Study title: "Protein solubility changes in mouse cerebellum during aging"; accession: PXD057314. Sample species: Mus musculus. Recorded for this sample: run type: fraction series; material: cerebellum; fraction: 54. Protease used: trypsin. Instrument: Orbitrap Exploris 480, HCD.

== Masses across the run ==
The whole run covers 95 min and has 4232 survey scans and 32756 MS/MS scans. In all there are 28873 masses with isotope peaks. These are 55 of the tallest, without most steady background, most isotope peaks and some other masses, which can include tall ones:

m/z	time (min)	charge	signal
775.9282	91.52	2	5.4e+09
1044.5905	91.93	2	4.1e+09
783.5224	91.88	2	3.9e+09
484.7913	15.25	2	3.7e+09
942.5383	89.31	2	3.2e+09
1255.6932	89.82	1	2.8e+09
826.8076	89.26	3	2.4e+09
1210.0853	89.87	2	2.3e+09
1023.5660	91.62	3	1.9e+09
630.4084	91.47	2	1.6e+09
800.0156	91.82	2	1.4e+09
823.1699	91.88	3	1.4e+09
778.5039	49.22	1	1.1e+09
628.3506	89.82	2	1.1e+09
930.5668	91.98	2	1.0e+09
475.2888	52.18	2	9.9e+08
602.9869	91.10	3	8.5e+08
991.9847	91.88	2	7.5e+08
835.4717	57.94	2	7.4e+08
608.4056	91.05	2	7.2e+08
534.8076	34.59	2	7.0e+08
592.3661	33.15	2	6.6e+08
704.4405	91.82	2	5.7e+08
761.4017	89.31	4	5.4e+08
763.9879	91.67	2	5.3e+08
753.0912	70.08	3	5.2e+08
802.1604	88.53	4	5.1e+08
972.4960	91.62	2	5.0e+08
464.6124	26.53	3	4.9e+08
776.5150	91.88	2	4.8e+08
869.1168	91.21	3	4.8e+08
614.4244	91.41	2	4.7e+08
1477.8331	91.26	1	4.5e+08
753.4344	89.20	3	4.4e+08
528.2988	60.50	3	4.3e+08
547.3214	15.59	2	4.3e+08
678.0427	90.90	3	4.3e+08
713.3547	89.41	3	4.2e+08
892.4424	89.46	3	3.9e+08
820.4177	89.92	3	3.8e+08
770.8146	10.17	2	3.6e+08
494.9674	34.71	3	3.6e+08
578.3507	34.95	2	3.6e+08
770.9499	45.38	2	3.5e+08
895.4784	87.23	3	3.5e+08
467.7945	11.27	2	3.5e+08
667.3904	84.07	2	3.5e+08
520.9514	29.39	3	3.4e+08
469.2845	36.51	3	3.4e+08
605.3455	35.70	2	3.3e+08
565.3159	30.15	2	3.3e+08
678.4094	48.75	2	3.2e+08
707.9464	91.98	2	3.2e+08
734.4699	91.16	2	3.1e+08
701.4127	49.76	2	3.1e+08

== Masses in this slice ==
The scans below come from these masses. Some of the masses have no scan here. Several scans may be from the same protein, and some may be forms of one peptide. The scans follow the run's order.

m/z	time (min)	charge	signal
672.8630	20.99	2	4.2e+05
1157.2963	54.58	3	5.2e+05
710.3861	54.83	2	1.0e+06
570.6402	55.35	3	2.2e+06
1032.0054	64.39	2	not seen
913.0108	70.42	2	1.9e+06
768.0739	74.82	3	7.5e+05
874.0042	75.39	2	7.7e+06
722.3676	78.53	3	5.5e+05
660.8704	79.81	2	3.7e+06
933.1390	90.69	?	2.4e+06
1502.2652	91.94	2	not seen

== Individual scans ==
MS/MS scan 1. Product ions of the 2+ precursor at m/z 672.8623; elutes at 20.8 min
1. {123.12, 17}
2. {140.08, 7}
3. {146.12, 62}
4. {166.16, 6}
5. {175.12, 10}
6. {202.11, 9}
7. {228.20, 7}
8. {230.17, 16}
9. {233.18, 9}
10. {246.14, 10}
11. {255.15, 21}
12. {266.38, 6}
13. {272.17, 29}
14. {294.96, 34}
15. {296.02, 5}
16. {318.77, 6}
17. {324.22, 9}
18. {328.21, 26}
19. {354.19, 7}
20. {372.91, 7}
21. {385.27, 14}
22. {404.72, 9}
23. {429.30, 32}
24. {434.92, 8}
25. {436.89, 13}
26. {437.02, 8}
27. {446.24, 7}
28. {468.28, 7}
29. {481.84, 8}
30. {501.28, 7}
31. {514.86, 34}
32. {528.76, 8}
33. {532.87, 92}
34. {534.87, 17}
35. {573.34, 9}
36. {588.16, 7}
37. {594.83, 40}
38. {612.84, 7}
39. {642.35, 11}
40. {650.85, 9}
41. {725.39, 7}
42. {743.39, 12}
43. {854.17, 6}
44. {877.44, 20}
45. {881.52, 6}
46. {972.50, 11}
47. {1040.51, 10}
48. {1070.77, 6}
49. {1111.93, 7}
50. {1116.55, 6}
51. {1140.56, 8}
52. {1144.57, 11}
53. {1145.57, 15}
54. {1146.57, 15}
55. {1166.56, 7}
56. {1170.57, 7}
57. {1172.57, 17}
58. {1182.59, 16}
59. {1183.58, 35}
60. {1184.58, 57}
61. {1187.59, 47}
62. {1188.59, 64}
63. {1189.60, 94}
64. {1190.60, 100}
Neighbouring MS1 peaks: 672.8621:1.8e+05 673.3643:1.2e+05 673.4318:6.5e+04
Peptide call: [+304.2071]-YSSTTQTPR
Confidence: 90%
Protein: a variant or close relative of Centrosomal protein of 170 kDa protein B (Cep170b, Q80U49)
Assignments: y1 at 175.12, y2-17 at 255.15, y2 at 272.17, b1 at 468.28, y4 at 501.28, b3 at 642.35, b4-18 at 725.39, b4 at 743.39, y8 at 877.44, b6 at 972.50

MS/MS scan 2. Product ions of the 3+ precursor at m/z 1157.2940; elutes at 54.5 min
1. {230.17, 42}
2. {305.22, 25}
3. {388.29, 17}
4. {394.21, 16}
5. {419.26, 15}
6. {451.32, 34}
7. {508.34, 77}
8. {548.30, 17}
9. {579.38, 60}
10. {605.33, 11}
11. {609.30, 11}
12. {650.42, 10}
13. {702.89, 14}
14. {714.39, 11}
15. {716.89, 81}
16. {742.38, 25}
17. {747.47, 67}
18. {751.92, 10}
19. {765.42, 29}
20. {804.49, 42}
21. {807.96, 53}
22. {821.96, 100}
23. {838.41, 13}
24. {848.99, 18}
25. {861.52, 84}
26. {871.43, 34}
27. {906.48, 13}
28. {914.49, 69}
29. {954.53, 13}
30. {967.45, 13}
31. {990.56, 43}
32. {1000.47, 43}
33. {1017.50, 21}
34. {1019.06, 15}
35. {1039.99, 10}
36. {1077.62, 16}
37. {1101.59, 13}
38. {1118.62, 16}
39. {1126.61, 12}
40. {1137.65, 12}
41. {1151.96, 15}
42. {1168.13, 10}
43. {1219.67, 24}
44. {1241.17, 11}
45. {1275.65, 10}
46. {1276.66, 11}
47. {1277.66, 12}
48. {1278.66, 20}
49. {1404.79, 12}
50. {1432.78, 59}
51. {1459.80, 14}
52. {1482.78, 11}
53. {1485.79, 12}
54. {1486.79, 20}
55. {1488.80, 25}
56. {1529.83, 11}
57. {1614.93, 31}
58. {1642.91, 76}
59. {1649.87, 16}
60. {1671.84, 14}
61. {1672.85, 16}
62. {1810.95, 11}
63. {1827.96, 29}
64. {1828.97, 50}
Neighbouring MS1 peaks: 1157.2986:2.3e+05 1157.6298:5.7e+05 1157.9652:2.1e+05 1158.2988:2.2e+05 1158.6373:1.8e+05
Peptide call: [+304.2071]-NEGHEEK[+304.2071]PLPPAQSQTQEGGPAAGK[+304.2071]
Confidence: 99%
Protein: Microtubule-associated protein 6 (Map6, Q7TSJ2)
Assignments: cleaved tag at 305.22, int(PPAQ) at 394.21, b1 at 419.26, y1 at 451.32, y2 at 508.34, b2 at 548.30, y3 at 579.38, b3 at 605.33, int(PPAQSQ) at 609.30, y4 at 650.42, a4 at 714.39, b7^2+ at 716.89, b4 at 742.38, y5 at 747.47, b8^2+ at 765.42, y6 at 804.49, b9^2+ at 821.96, y7 at 861.52, b5 at 871.43, y16^2+ at 914.49, b12^2+ at 954.53, y8 at 990.56, b6 at 1000.47, y9-17 at 1101.59, y9 at 1118.62, y10 at 1219.67, a7 at 1404.79, b7 at 1432.78, b8 at 1529.83, a9 at 1614.93, b9 at 1642.91, y16-17 at 1810.95, y16 at 1827.96, y16 M+1 at 1828.97

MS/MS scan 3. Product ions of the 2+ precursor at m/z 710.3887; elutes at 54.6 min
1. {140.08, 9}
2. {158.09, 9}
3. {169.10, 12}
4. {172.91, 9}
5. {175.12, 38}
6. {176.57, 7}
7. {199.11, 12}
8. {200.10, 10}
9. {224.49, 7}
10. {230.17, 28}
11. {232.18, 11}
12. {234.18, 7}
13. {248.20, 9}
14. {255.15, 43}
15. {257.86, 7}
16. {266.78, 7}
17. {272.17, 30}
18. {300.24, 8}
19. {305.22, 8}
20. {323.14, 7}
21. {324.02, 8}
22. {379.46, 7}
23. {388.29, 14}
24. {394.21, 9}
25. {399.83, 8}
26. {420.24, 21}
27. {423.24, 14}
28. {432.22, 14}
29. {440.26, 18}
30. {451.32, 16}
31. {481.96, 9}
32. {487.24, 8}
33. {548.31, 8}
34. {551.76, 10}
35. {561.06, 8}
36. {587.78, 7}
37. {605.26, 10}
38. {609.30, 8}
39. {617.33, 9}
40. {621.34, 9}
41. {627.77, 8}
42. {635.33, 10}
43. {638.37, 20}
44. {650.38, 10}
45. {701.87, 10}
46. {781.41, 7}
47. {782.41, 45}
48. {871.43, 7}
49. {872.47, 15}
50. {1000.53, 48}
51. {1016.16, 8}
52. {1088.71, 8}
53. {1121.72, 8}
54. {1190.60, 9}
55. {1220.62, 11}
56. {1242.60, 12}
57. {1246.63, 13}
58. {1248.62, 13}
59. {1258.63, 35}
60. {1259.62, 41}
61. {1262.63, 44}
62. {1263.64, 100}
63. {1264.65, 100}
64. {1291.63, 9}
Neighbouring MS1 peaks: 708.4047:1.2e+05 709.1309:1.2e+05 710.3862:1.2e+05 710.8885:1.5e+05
Peptide call: [+304.2071]-DQSFPTPAPR
Confidence: 99%
Protein: Microtubule-associated protein 6 (Map6, Q7TSJ2)
Assignments: y1-17 at 158.09, y1 at 175.12, y2-17 at 255.15, y2 at 272.17, cleaved tag at 305.22, b1 at 420.24, y4-17 at 423.24, y4 at 440.26, b2 at 548.31, b3-18 at 617.33, y6-17 at 621.34, b3 at 635.33, y6 at 638.37, prec-17^2+ at 701.87, b4 at 782.41, y8 at 872.47, y9 at 1000.53

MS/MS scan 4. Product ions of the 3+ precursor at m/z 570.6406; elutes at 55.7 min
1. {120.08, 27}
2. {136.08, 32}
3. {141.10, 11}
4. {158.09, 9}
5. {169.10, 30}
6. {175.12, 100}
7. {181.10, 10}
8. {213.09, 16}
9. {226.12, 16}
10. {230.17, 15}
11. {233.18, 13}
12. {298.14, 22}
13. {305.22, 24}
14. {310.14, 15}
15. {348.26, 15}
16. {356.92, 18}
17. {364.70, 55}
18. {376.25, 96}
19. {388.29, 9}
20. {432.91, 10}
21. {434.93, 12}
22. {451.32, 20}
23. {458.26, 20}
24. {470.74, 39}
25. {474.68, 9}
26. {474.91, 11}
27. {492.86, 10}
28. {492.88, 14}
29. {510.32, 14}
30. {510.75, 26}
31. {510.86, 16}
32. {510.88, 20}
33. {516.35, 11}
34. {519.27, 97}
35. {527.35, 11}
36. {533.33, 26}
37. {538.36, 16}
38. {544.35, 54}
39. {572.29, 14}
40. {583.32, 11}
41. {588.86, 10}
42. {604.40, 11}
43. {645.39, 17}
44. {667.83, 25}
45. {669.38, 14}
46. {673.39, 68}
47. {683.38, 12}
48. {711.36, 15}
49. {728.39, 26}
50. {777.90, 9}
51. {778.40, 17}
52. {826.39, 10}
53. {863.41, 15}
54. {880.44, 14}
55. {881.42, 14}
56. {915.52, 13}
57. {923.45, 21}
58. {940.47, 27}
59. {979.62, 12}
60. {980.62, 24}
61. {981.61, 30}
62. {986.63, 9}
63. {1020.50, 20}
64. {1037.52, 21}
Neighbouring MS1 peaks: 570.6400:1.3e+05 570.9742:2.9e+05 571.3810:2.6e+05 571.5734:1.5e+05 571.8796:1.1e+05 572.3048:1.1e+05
Peptide call: [+304.2071]-APAEPPDYSFRR
Confidence: 99%
Protein: Centrosomal protein of 170 kDa protein B (Cep170b, Q80U49)
Assignments: F immonium at 120.08, Y immonium at 136.08, int(PA-28) at 141.10, y1-17 at 158.09, int(PA) at 169.10, y1 at 175.12, int(PD) at 213.09, int(PAE) at 298.14, cleaved tag at 305.22, int(PPD) at 310.14, a1 at 348.26, y5^2+ at 364.70, b1 at 376.25, y7^2+ at 470.74, y8-17^2+ at 510.75, a3 at 516.35, y8^2+ at 519.27, b3 at 544.35, a4 at 645.39, y11^2+ at 667.83, b4 at 673.39, y5-17 at 711.36, y5 at 728.39, y6-17 at 826.39, y7-17 at 923.45, y7 at 940.47, y8-17 at 1020.50, y8 at 1037.52

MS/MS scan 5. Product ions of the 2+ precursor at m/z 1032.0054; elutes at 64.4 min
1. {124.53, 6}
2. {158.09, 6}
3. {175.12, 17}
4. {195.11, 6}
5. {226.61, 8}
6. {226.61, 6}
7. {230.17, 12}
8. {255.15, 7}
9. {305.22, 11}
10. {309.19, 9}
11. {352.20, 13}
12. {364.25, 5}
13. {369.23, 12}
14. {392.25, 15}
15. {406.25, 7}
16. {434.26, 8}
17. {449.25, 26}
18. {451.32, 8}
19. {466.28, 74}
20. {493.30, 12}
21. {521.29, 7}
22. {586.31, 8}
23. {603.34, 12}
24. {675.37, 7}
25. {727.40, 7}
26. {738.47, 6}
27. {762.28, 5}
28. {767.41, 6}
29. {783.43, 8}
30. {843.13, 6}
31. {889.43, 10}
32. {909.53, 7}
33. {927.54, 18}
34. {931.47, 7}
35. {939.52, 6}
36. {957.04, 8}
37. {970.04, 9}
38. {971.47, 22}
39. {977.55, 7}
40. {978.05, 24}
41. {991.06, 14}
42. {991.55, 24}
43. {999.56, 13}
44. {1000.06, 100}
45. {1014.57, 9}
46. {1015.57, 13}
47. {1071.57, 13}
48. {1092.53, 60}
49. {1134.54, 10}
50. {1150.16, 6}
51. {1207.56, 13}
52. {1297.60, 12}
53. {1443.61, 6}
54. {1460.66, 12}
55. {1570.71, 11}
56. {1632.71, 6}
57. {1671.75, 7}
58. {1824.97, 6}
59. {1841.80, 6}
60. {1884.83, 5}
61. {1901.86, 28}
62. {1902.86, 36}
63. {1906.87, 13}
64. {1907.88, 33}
Peptide call: [+304.2071]-STAYEDYYYHPPPR
Confidence: 99%
Protein: Heterogeneous nuclear ribonucleoprotein Q (Hnrnpr, Q8VHM5)
Assignments: y1-17 at 158.09, y1 at 175.12, y2-17 at 255.15, cleaved tag at 305.22, y3-17 at 352.20, a1 at 364.25, y3 at 369.23, b1 at 392.25, y4-17 at 449.25, y4 at 466.28, b2 at 493.30, y5-17 at 586.31, y5 at 603.34, b4 at 727.40, b6 at 971.47, y8 at 1092.53, b7 at 1134.54, y9 at 1207.56, b8 at 1297.60, b9 at 1460.66, y12 at 1570.71, y13 at 1671.75

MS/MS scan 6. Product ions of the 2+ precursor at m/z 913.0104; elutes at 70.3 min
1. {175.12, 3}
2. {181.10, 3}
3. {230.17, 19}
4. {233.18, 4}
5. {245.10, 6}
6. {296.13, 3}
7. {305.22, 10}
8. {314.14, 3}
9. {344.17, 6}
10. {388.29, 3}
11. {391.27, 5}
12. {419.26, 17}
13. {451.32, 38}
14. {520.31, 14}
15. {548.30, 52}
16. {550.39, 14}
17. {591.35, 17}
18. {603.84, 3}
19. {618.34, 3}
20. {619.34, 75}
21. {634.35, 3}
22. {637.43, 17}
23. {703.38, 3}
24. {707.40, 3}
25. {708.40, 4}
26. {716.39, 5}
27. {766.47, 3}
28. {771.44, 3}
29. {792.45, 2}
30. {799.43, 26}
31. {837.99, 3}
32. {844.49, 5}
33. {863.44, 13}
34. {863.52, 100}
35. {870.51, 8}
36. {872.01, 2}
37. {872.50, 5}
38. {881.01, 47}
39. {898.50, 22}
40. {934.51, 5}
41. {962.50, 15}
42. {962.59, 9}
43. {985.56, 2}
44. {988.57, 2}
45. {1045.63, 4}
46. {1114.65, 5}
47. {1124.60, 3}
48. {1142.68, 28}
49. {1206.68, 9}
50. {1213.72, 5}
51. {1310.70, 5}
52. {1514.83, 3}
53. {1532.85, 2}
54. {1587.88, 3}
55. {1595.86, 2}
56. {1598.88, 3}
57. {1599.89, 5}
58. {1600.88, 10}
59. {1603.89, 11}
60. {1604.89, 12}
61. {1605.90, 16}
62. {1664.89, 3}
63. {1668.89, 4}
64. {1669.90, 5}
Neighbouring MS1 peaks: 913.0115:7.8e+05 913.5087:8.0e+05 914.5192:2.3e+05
Peptide call: [+304.2071]-NEAPM[+15.9949]VPESVK[+304.2071]
Confidence: 99%
Protein: Microtubule-associated protein 6 (Map6, Q7TSJ2)
Assignments: int(PM[+15.9949]) at 245.10, int(PES-18) at 296.13, cleaved tag at 305.22, int(PES) at 314.14, int(PM[+15.9949]V) at 344.17, a1 at 391.27, b1 at 419.26, y1 at 451.32, a2 at 520.31, b2 at 548.30, y2 at 550.39, a3 at 591.35, y8^2+ at 603.84, b3 at 619.34, y3 at 637.43, b4 at 716.39, y4 at 766.47, b5-64 at 799.43, b5 at 863.44, y5 at 863.52, prec-64^2+ at 881.01, b6-64 at 898.50, a6 at 934.51, b6 at 962.50, y6 at 962.59, y7-64 at 1045.63, b8-64 at 1124.60, y8-64 at 1142.68, y8 at 1206.68, y9-64 at 1213.72, b10-64 at 1310.70

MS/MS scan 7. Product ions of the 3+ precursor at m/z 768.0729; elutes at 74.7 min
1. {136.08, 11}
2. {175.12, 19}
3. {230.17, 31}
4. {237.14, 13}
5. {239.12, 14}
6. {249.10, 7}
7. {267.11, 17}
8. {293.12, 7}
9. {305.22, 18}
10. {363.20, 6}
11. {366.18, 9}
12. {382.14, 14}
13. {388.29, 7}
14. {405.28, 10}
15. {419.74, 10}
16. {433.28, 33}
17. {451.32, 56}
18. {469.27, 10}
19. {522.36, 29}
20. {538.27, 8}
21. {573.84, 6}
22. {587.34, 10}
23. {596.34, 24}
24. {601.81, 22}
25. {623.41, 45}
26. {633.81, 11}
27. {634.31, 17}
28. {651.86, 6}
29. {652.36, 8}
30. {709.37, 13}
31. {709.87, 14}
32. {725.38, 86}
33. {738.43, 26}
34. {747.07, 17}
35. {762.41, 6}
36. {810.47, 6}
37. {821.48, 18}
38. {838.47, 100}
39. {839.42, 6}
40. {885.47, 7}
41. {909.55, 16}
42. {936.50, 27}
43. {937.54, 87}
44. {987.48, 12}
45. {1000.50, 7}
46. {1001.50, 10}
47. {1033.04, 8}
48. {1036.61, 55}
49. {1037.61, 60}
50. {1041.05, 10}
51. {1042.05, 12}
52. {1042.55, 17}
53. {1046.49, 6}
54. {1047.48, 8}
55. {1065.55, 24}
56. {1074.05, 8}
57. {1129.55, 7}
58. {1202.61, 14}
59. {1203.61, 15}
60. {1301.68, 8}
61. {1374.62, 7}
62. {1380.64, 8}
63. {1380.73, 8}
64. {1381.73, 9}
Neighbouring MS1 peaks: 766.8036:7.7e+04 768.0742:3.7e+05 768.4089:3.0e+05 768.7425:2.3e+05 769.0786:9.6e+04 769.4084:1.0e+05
Peptide call: [+304.2071]-QYELVVHEDM[+15.9949]DTAK[+304.2071]
Confidence: 99%
Protein: NADPH--cytochrome P450 reductase (Por, P37040)
Assignments: Y immonium at 136.08, int(VH) at 237.14, int(HE-28) at 239.12, int(HE-18) at 249.10, int(HE) at 267.11, int(YE) at 293.12, cleaved tag at 305.22, int(VHE) at 366.18, int(HED) at 382.14, a1 at 405.28, b1 at 433.28, y1 at 451.32, y2 at 522.36, b7^2+ at 587.34, b2 at 596.34, y8-64^2+ at 601.81, y3 at 623.41, y8^2+ at 633.81, y8^2+ M+1 at 634.31, b8^2+ at 651.86, b8^2+ M+1 at 652.36, b9^2+ at 709.37, b9^2+ M+1 at 709.87, b3 at 725.38, y4 at 738.43, a4 at 810.47, y5-64 at 821.48, b4 at 838.47, y5 at 885.47, a5 at 909.55, y6-64 at 936.50, b5 at 937.54, y6 at 1000.50, b6 at 1036.61, b6 M+1 at 1037.61, y7-64 at 1065.55, y7 at 1129.55, y8-64 at 1202.61, y8-64 M+1 at 1203.61, y9-64 at 1301.68

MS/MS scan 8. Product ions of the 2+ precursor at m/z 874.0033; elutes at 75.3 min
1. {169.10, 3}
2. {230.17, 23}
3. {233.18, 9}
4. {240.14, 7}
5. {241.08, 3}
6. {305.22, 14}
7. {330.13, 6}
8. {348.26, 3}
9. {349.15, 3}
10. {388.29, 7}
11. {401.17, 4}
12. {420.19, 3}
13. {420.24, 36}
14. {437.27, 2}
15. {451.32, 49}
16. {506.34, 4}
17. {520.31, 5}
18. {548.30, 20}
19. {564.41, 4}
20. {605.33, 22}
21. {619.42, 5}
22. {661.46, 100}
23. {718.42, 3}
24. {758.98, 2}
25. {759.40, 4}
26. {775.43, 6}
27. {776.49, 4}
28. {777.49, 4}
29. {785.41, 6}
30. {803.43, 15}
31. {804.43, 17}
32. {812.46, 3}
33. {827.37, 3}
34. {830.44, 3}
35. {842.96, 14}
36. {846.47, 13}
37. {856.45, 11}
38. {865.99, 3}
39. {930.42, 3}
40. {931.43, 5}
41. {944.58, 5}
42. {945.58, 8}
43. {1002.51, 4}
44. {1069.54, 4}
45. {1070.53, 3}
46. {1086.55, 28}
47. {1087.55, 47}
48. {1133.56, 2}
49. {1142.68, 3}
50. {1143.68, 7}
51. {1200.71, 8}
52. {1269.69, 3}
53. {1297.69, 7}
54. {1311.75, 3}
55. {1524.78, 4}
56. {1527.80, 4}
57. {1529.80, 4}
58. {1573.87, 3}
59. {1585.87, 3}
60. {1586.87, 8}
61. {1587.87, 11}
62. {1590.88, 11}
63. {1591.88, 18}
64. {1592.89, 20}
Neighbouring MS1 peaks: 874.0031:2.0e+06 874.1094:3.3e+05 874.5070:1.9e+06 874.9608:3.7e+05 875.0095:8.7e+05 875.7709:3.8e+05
Peptide call: [+304.2071]-DQGPTAPDPLK[+304.2071]
Confidence: 99%
Protein: Microtubule-associated protein 6 (Map6, Q7TSJ2)
Assignments: int(AP) at 169.10, cleaved tag at 305.22, b1 at 420.24, y5^2+ at 437.27, y1 at 451.32, a2 at 520.31, b2 at 548.30, y2 at 564.41, b3 at 605.33, y3 at 661.46, a5 at 775.43, y4 at 776.49, b5-18 at 785.41, b5 at 803.43, b6-18 at 856.45, y6 at 944.58, b8 at 1086.55, y8 at 1142.68

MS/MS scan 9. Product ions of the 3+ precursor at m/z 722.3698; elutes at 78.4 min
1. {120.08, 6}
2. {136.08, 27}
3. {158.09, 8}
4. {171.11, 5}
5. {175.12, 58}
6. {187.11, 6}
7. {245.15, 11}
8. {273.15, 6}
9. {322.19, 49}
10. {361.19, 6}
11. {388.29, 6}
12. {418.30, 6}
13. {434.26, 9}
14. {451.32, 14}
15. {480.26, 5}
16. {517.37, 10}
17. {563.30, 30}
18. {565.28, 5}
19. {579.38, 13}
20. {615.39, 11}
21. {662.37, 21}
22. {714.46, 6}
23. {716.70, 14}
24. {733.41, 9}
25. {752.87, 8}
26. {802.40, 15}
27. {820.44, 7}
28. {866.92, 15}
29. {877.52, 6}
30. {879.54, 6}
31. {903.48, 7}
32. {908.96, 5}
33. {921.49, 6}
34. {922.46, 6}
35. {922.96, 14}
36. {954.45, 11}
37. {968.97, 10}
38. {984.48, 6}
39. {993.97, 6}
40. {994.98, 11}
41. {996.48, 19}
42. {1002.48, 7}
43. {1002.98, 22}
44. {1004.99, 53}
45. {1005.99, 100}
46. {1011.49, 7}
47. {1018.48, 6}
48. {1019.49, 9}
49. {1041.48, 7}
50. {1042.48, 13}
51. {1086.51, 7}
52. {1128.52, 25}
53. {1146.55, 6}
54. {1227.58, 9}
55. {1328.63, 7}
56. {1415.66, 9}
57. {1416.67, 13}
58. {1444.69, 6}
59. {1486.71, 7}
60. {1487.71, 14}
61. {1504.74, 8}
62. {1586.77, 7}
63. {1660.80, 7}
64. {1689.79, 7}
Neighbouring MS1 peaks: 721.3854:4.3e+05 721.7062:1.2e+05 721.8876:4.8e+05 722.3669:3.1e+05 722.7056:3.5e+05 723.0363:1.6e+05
Peptide call: [+304.2071]-EEVASTVSSSYRNEFR
Confidence: 99%
Protein: Microtubule-associated protein 6 (Map6, Q7TSJ2)
Assignments: F immonium at 120.08, Y immonium at 136.08, y1-17 at 158.09, int(VA) at 171.11, y1 at 175.12, int(VS) at 187.11, y2 at 322.19, y5^2+ at 361.19, b1 at 434.26, b2 at 563.30, y4 at 565.28, b3 at 662.37, prec-17^3+ at 716.70, b4 at 733.41, b5 at 820.44, b6-18 at 903.48, b6 at 921.49, b14^2+ at 922.46, b14^2+ M+1 at 922.96, y7-17 at 954.45, y8-17 at 1041.48, y9-17 at 1128.52, y10-17 at 1227.58, y11-17 at 1328.63, y12-17 at 1415.66, y12-17 M+1 at 1416.67, y13-17 at 1486.71

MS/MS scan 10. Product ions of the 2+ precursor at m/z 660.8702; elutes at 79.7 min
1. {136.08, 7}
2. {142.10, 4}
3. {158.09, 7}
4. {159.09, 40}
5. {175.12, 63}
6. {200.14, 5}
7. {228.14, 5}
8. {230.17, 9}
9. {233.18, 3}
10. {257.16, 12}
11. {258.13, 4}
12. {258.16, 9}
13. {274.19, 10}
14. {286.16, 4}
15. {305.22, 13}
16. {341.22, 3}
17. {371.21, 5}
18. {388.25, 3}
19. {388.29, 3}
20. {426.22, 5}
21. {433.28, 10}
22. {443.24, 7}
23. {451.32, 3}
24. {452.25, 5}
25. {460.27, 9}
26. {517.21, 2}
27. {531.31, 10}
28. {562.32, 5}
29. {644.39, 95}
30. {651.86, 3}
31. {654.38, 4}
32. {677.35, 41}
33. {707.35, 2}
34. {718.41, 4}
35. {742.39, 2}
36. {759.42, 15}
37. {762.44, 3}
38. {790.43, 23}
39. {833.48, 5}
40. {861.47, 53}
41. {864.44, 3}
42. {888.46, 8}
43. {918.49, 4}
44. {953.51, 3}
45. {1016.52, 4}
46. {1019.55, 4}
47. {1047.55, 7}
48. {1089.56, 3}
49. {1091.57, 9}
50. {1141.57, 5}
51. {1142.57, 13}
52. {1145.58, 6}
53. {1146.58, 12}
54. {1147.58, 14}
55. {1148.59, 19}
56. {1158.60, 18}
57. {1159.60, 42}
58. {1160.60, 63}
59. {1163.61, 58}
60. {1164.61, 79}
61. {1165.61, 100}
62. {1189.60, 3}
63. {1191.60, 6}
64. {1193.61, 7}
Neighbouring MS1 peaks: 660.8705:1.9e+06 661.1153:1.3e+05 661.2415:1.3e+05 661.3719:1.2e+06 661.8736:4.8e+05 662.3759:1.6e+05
Peptide call: [+304.2071]-QEDLAWVR
Confidence: 99%
Protein: Centrosomal protein of 170 kDa protein B (Cep170b, Q80U49)
Assignments: y1-17 at 158.09, W immonium at 159.09, y1 at 175.12, y2-17 at 257.16, int(AW) at 258.13, int(WV-28) at 258.16, y2 at 274.19, int(WV) at 286.16, cleaved tag at 305.22, y6-18^2+ at 371.21, b1 at 433.28, y3-17 at 443.24, y3 at 460.27, y4 at 531.31, b2 at 562.32, y5 at 644.39, prec-18^2+ at 651.86, b3 at 677.35, y6-17 at 742.39, y6 at 759.42, a4 at 762.44, b4 at 790.43, a5 at 833.48, b5 at 861.47, y7 at 888.46, a6 at 1019.55, b6 at 1047.55

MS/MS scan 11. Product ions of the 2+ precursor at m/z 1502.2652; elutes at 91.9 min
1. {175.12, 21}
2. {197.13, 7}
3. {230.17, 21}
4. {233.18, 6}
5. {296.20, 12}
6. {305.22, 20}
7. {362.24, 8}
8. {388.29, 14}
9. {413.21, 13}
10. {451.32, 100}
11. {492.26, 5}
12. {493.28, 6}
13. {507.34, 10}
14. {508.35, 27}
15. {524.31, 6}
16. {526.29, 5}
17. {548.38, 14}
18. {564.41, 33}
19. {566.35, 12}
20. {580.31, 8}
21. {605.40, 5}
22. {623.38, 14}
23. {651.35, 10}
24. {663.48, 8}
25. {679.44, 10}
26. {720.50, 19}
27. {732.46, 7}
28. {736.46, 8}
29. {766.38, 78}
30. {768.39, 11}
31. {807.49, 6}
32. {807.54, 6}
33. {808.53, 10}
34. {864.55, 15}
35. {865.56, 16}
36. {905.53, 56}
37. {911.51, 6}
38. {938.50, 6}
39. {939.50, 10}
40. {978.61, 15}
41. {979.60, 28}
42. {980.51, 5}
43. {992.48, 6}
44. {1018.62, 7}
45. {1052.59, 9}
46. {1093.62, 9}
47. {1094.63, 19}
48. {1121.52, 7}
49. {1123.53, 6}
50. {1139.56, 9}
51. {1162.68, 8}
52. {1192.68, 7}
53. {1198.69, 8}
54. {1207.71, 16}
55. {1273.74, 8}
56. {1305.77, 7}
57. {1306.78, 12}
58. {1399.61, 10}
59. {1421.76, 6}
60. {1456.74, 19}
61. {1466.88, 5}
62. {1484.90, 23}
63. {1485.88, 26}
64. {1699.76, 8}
Peptide call: [+304.2071]-GMSADPEEYDLADLSSLPEIDK[+304.2071]
Confidence: 99%
Protein: NADPH--cytochrome P450 reductase (Por, P37040)
Assignments: cleaved tag at 305.22, b1 at 362.24, y1 at 451.32, b2 at 493.28, y2 at 566.35, b3 at 580.31, b4 at 651.35, y3 at 679.44, b5 at 766.38, y5 at 905.53, b7 at 992.48, y6 at 1018.62, b8 at 1121.52, y8 at 1192.68, y9 at 1305.77, b10 at 1399.61

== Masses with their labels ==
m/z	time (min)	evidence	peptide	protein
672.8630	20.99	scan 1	[+304.2071]-YSSTTQTPR	a variant or close relative of Cep170b
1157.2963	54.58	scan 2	[+304.2071]-NEGHEEK[+304.2071]PLPPAQSQTQEGGPAAGK[+304.2071]	Map6
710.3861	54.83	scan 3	[+304.2071]-DQSFPTPAPR	Map6
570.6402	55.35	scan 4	[+304.2071]-APAEPPDYSFRR	Cep170b
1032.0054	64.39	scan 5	[+304.2071]-STAYEDYYYHPPPR	Hnrnpr
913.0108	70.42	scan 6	[+304.2071]-NEAPM[+15.9949]VPESVK[+304.2071]	Map6
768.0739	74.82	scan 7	[+304.2071]-QYELVVHEDM[+15.9949]DTAK[+304.2071]	Por
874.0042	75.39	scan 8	[+304.2071]-DQGPTAPDPLK[+304.2071]	Map6
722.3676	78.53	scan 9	[+304.2071]-EEVASTVSSSYRNEFR	Map6
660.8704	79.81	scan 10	[+304.2071]-QEDLAWVR	Cep170b
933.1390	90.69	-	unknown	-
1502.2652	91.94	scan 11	[+304.2071]-GMSADPEEYDLADLSSLPEIDK[+304.2071]	Por

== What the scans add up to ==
- Scans 1, 4 and 10: 3 peptides of Centrosomal protein of 170 kDa protein B (Cep170b, Q80U49) or of its close relatives.
- Scans 2, 3, 6, 8 and 9: 5 peptides of Microtubule-associated protein 6 (Map6, Q7TSJ2). These scans cover residues 248-272, 420-435, 707-716, 751-761 and 863-873 of its 906 residues.
- Scans 7 and 11: 2 peptides of NADPH--cytochrome P450 reductase (Por, P37040). These scans cover residues 109-130 and 244-257 of its 678 residues.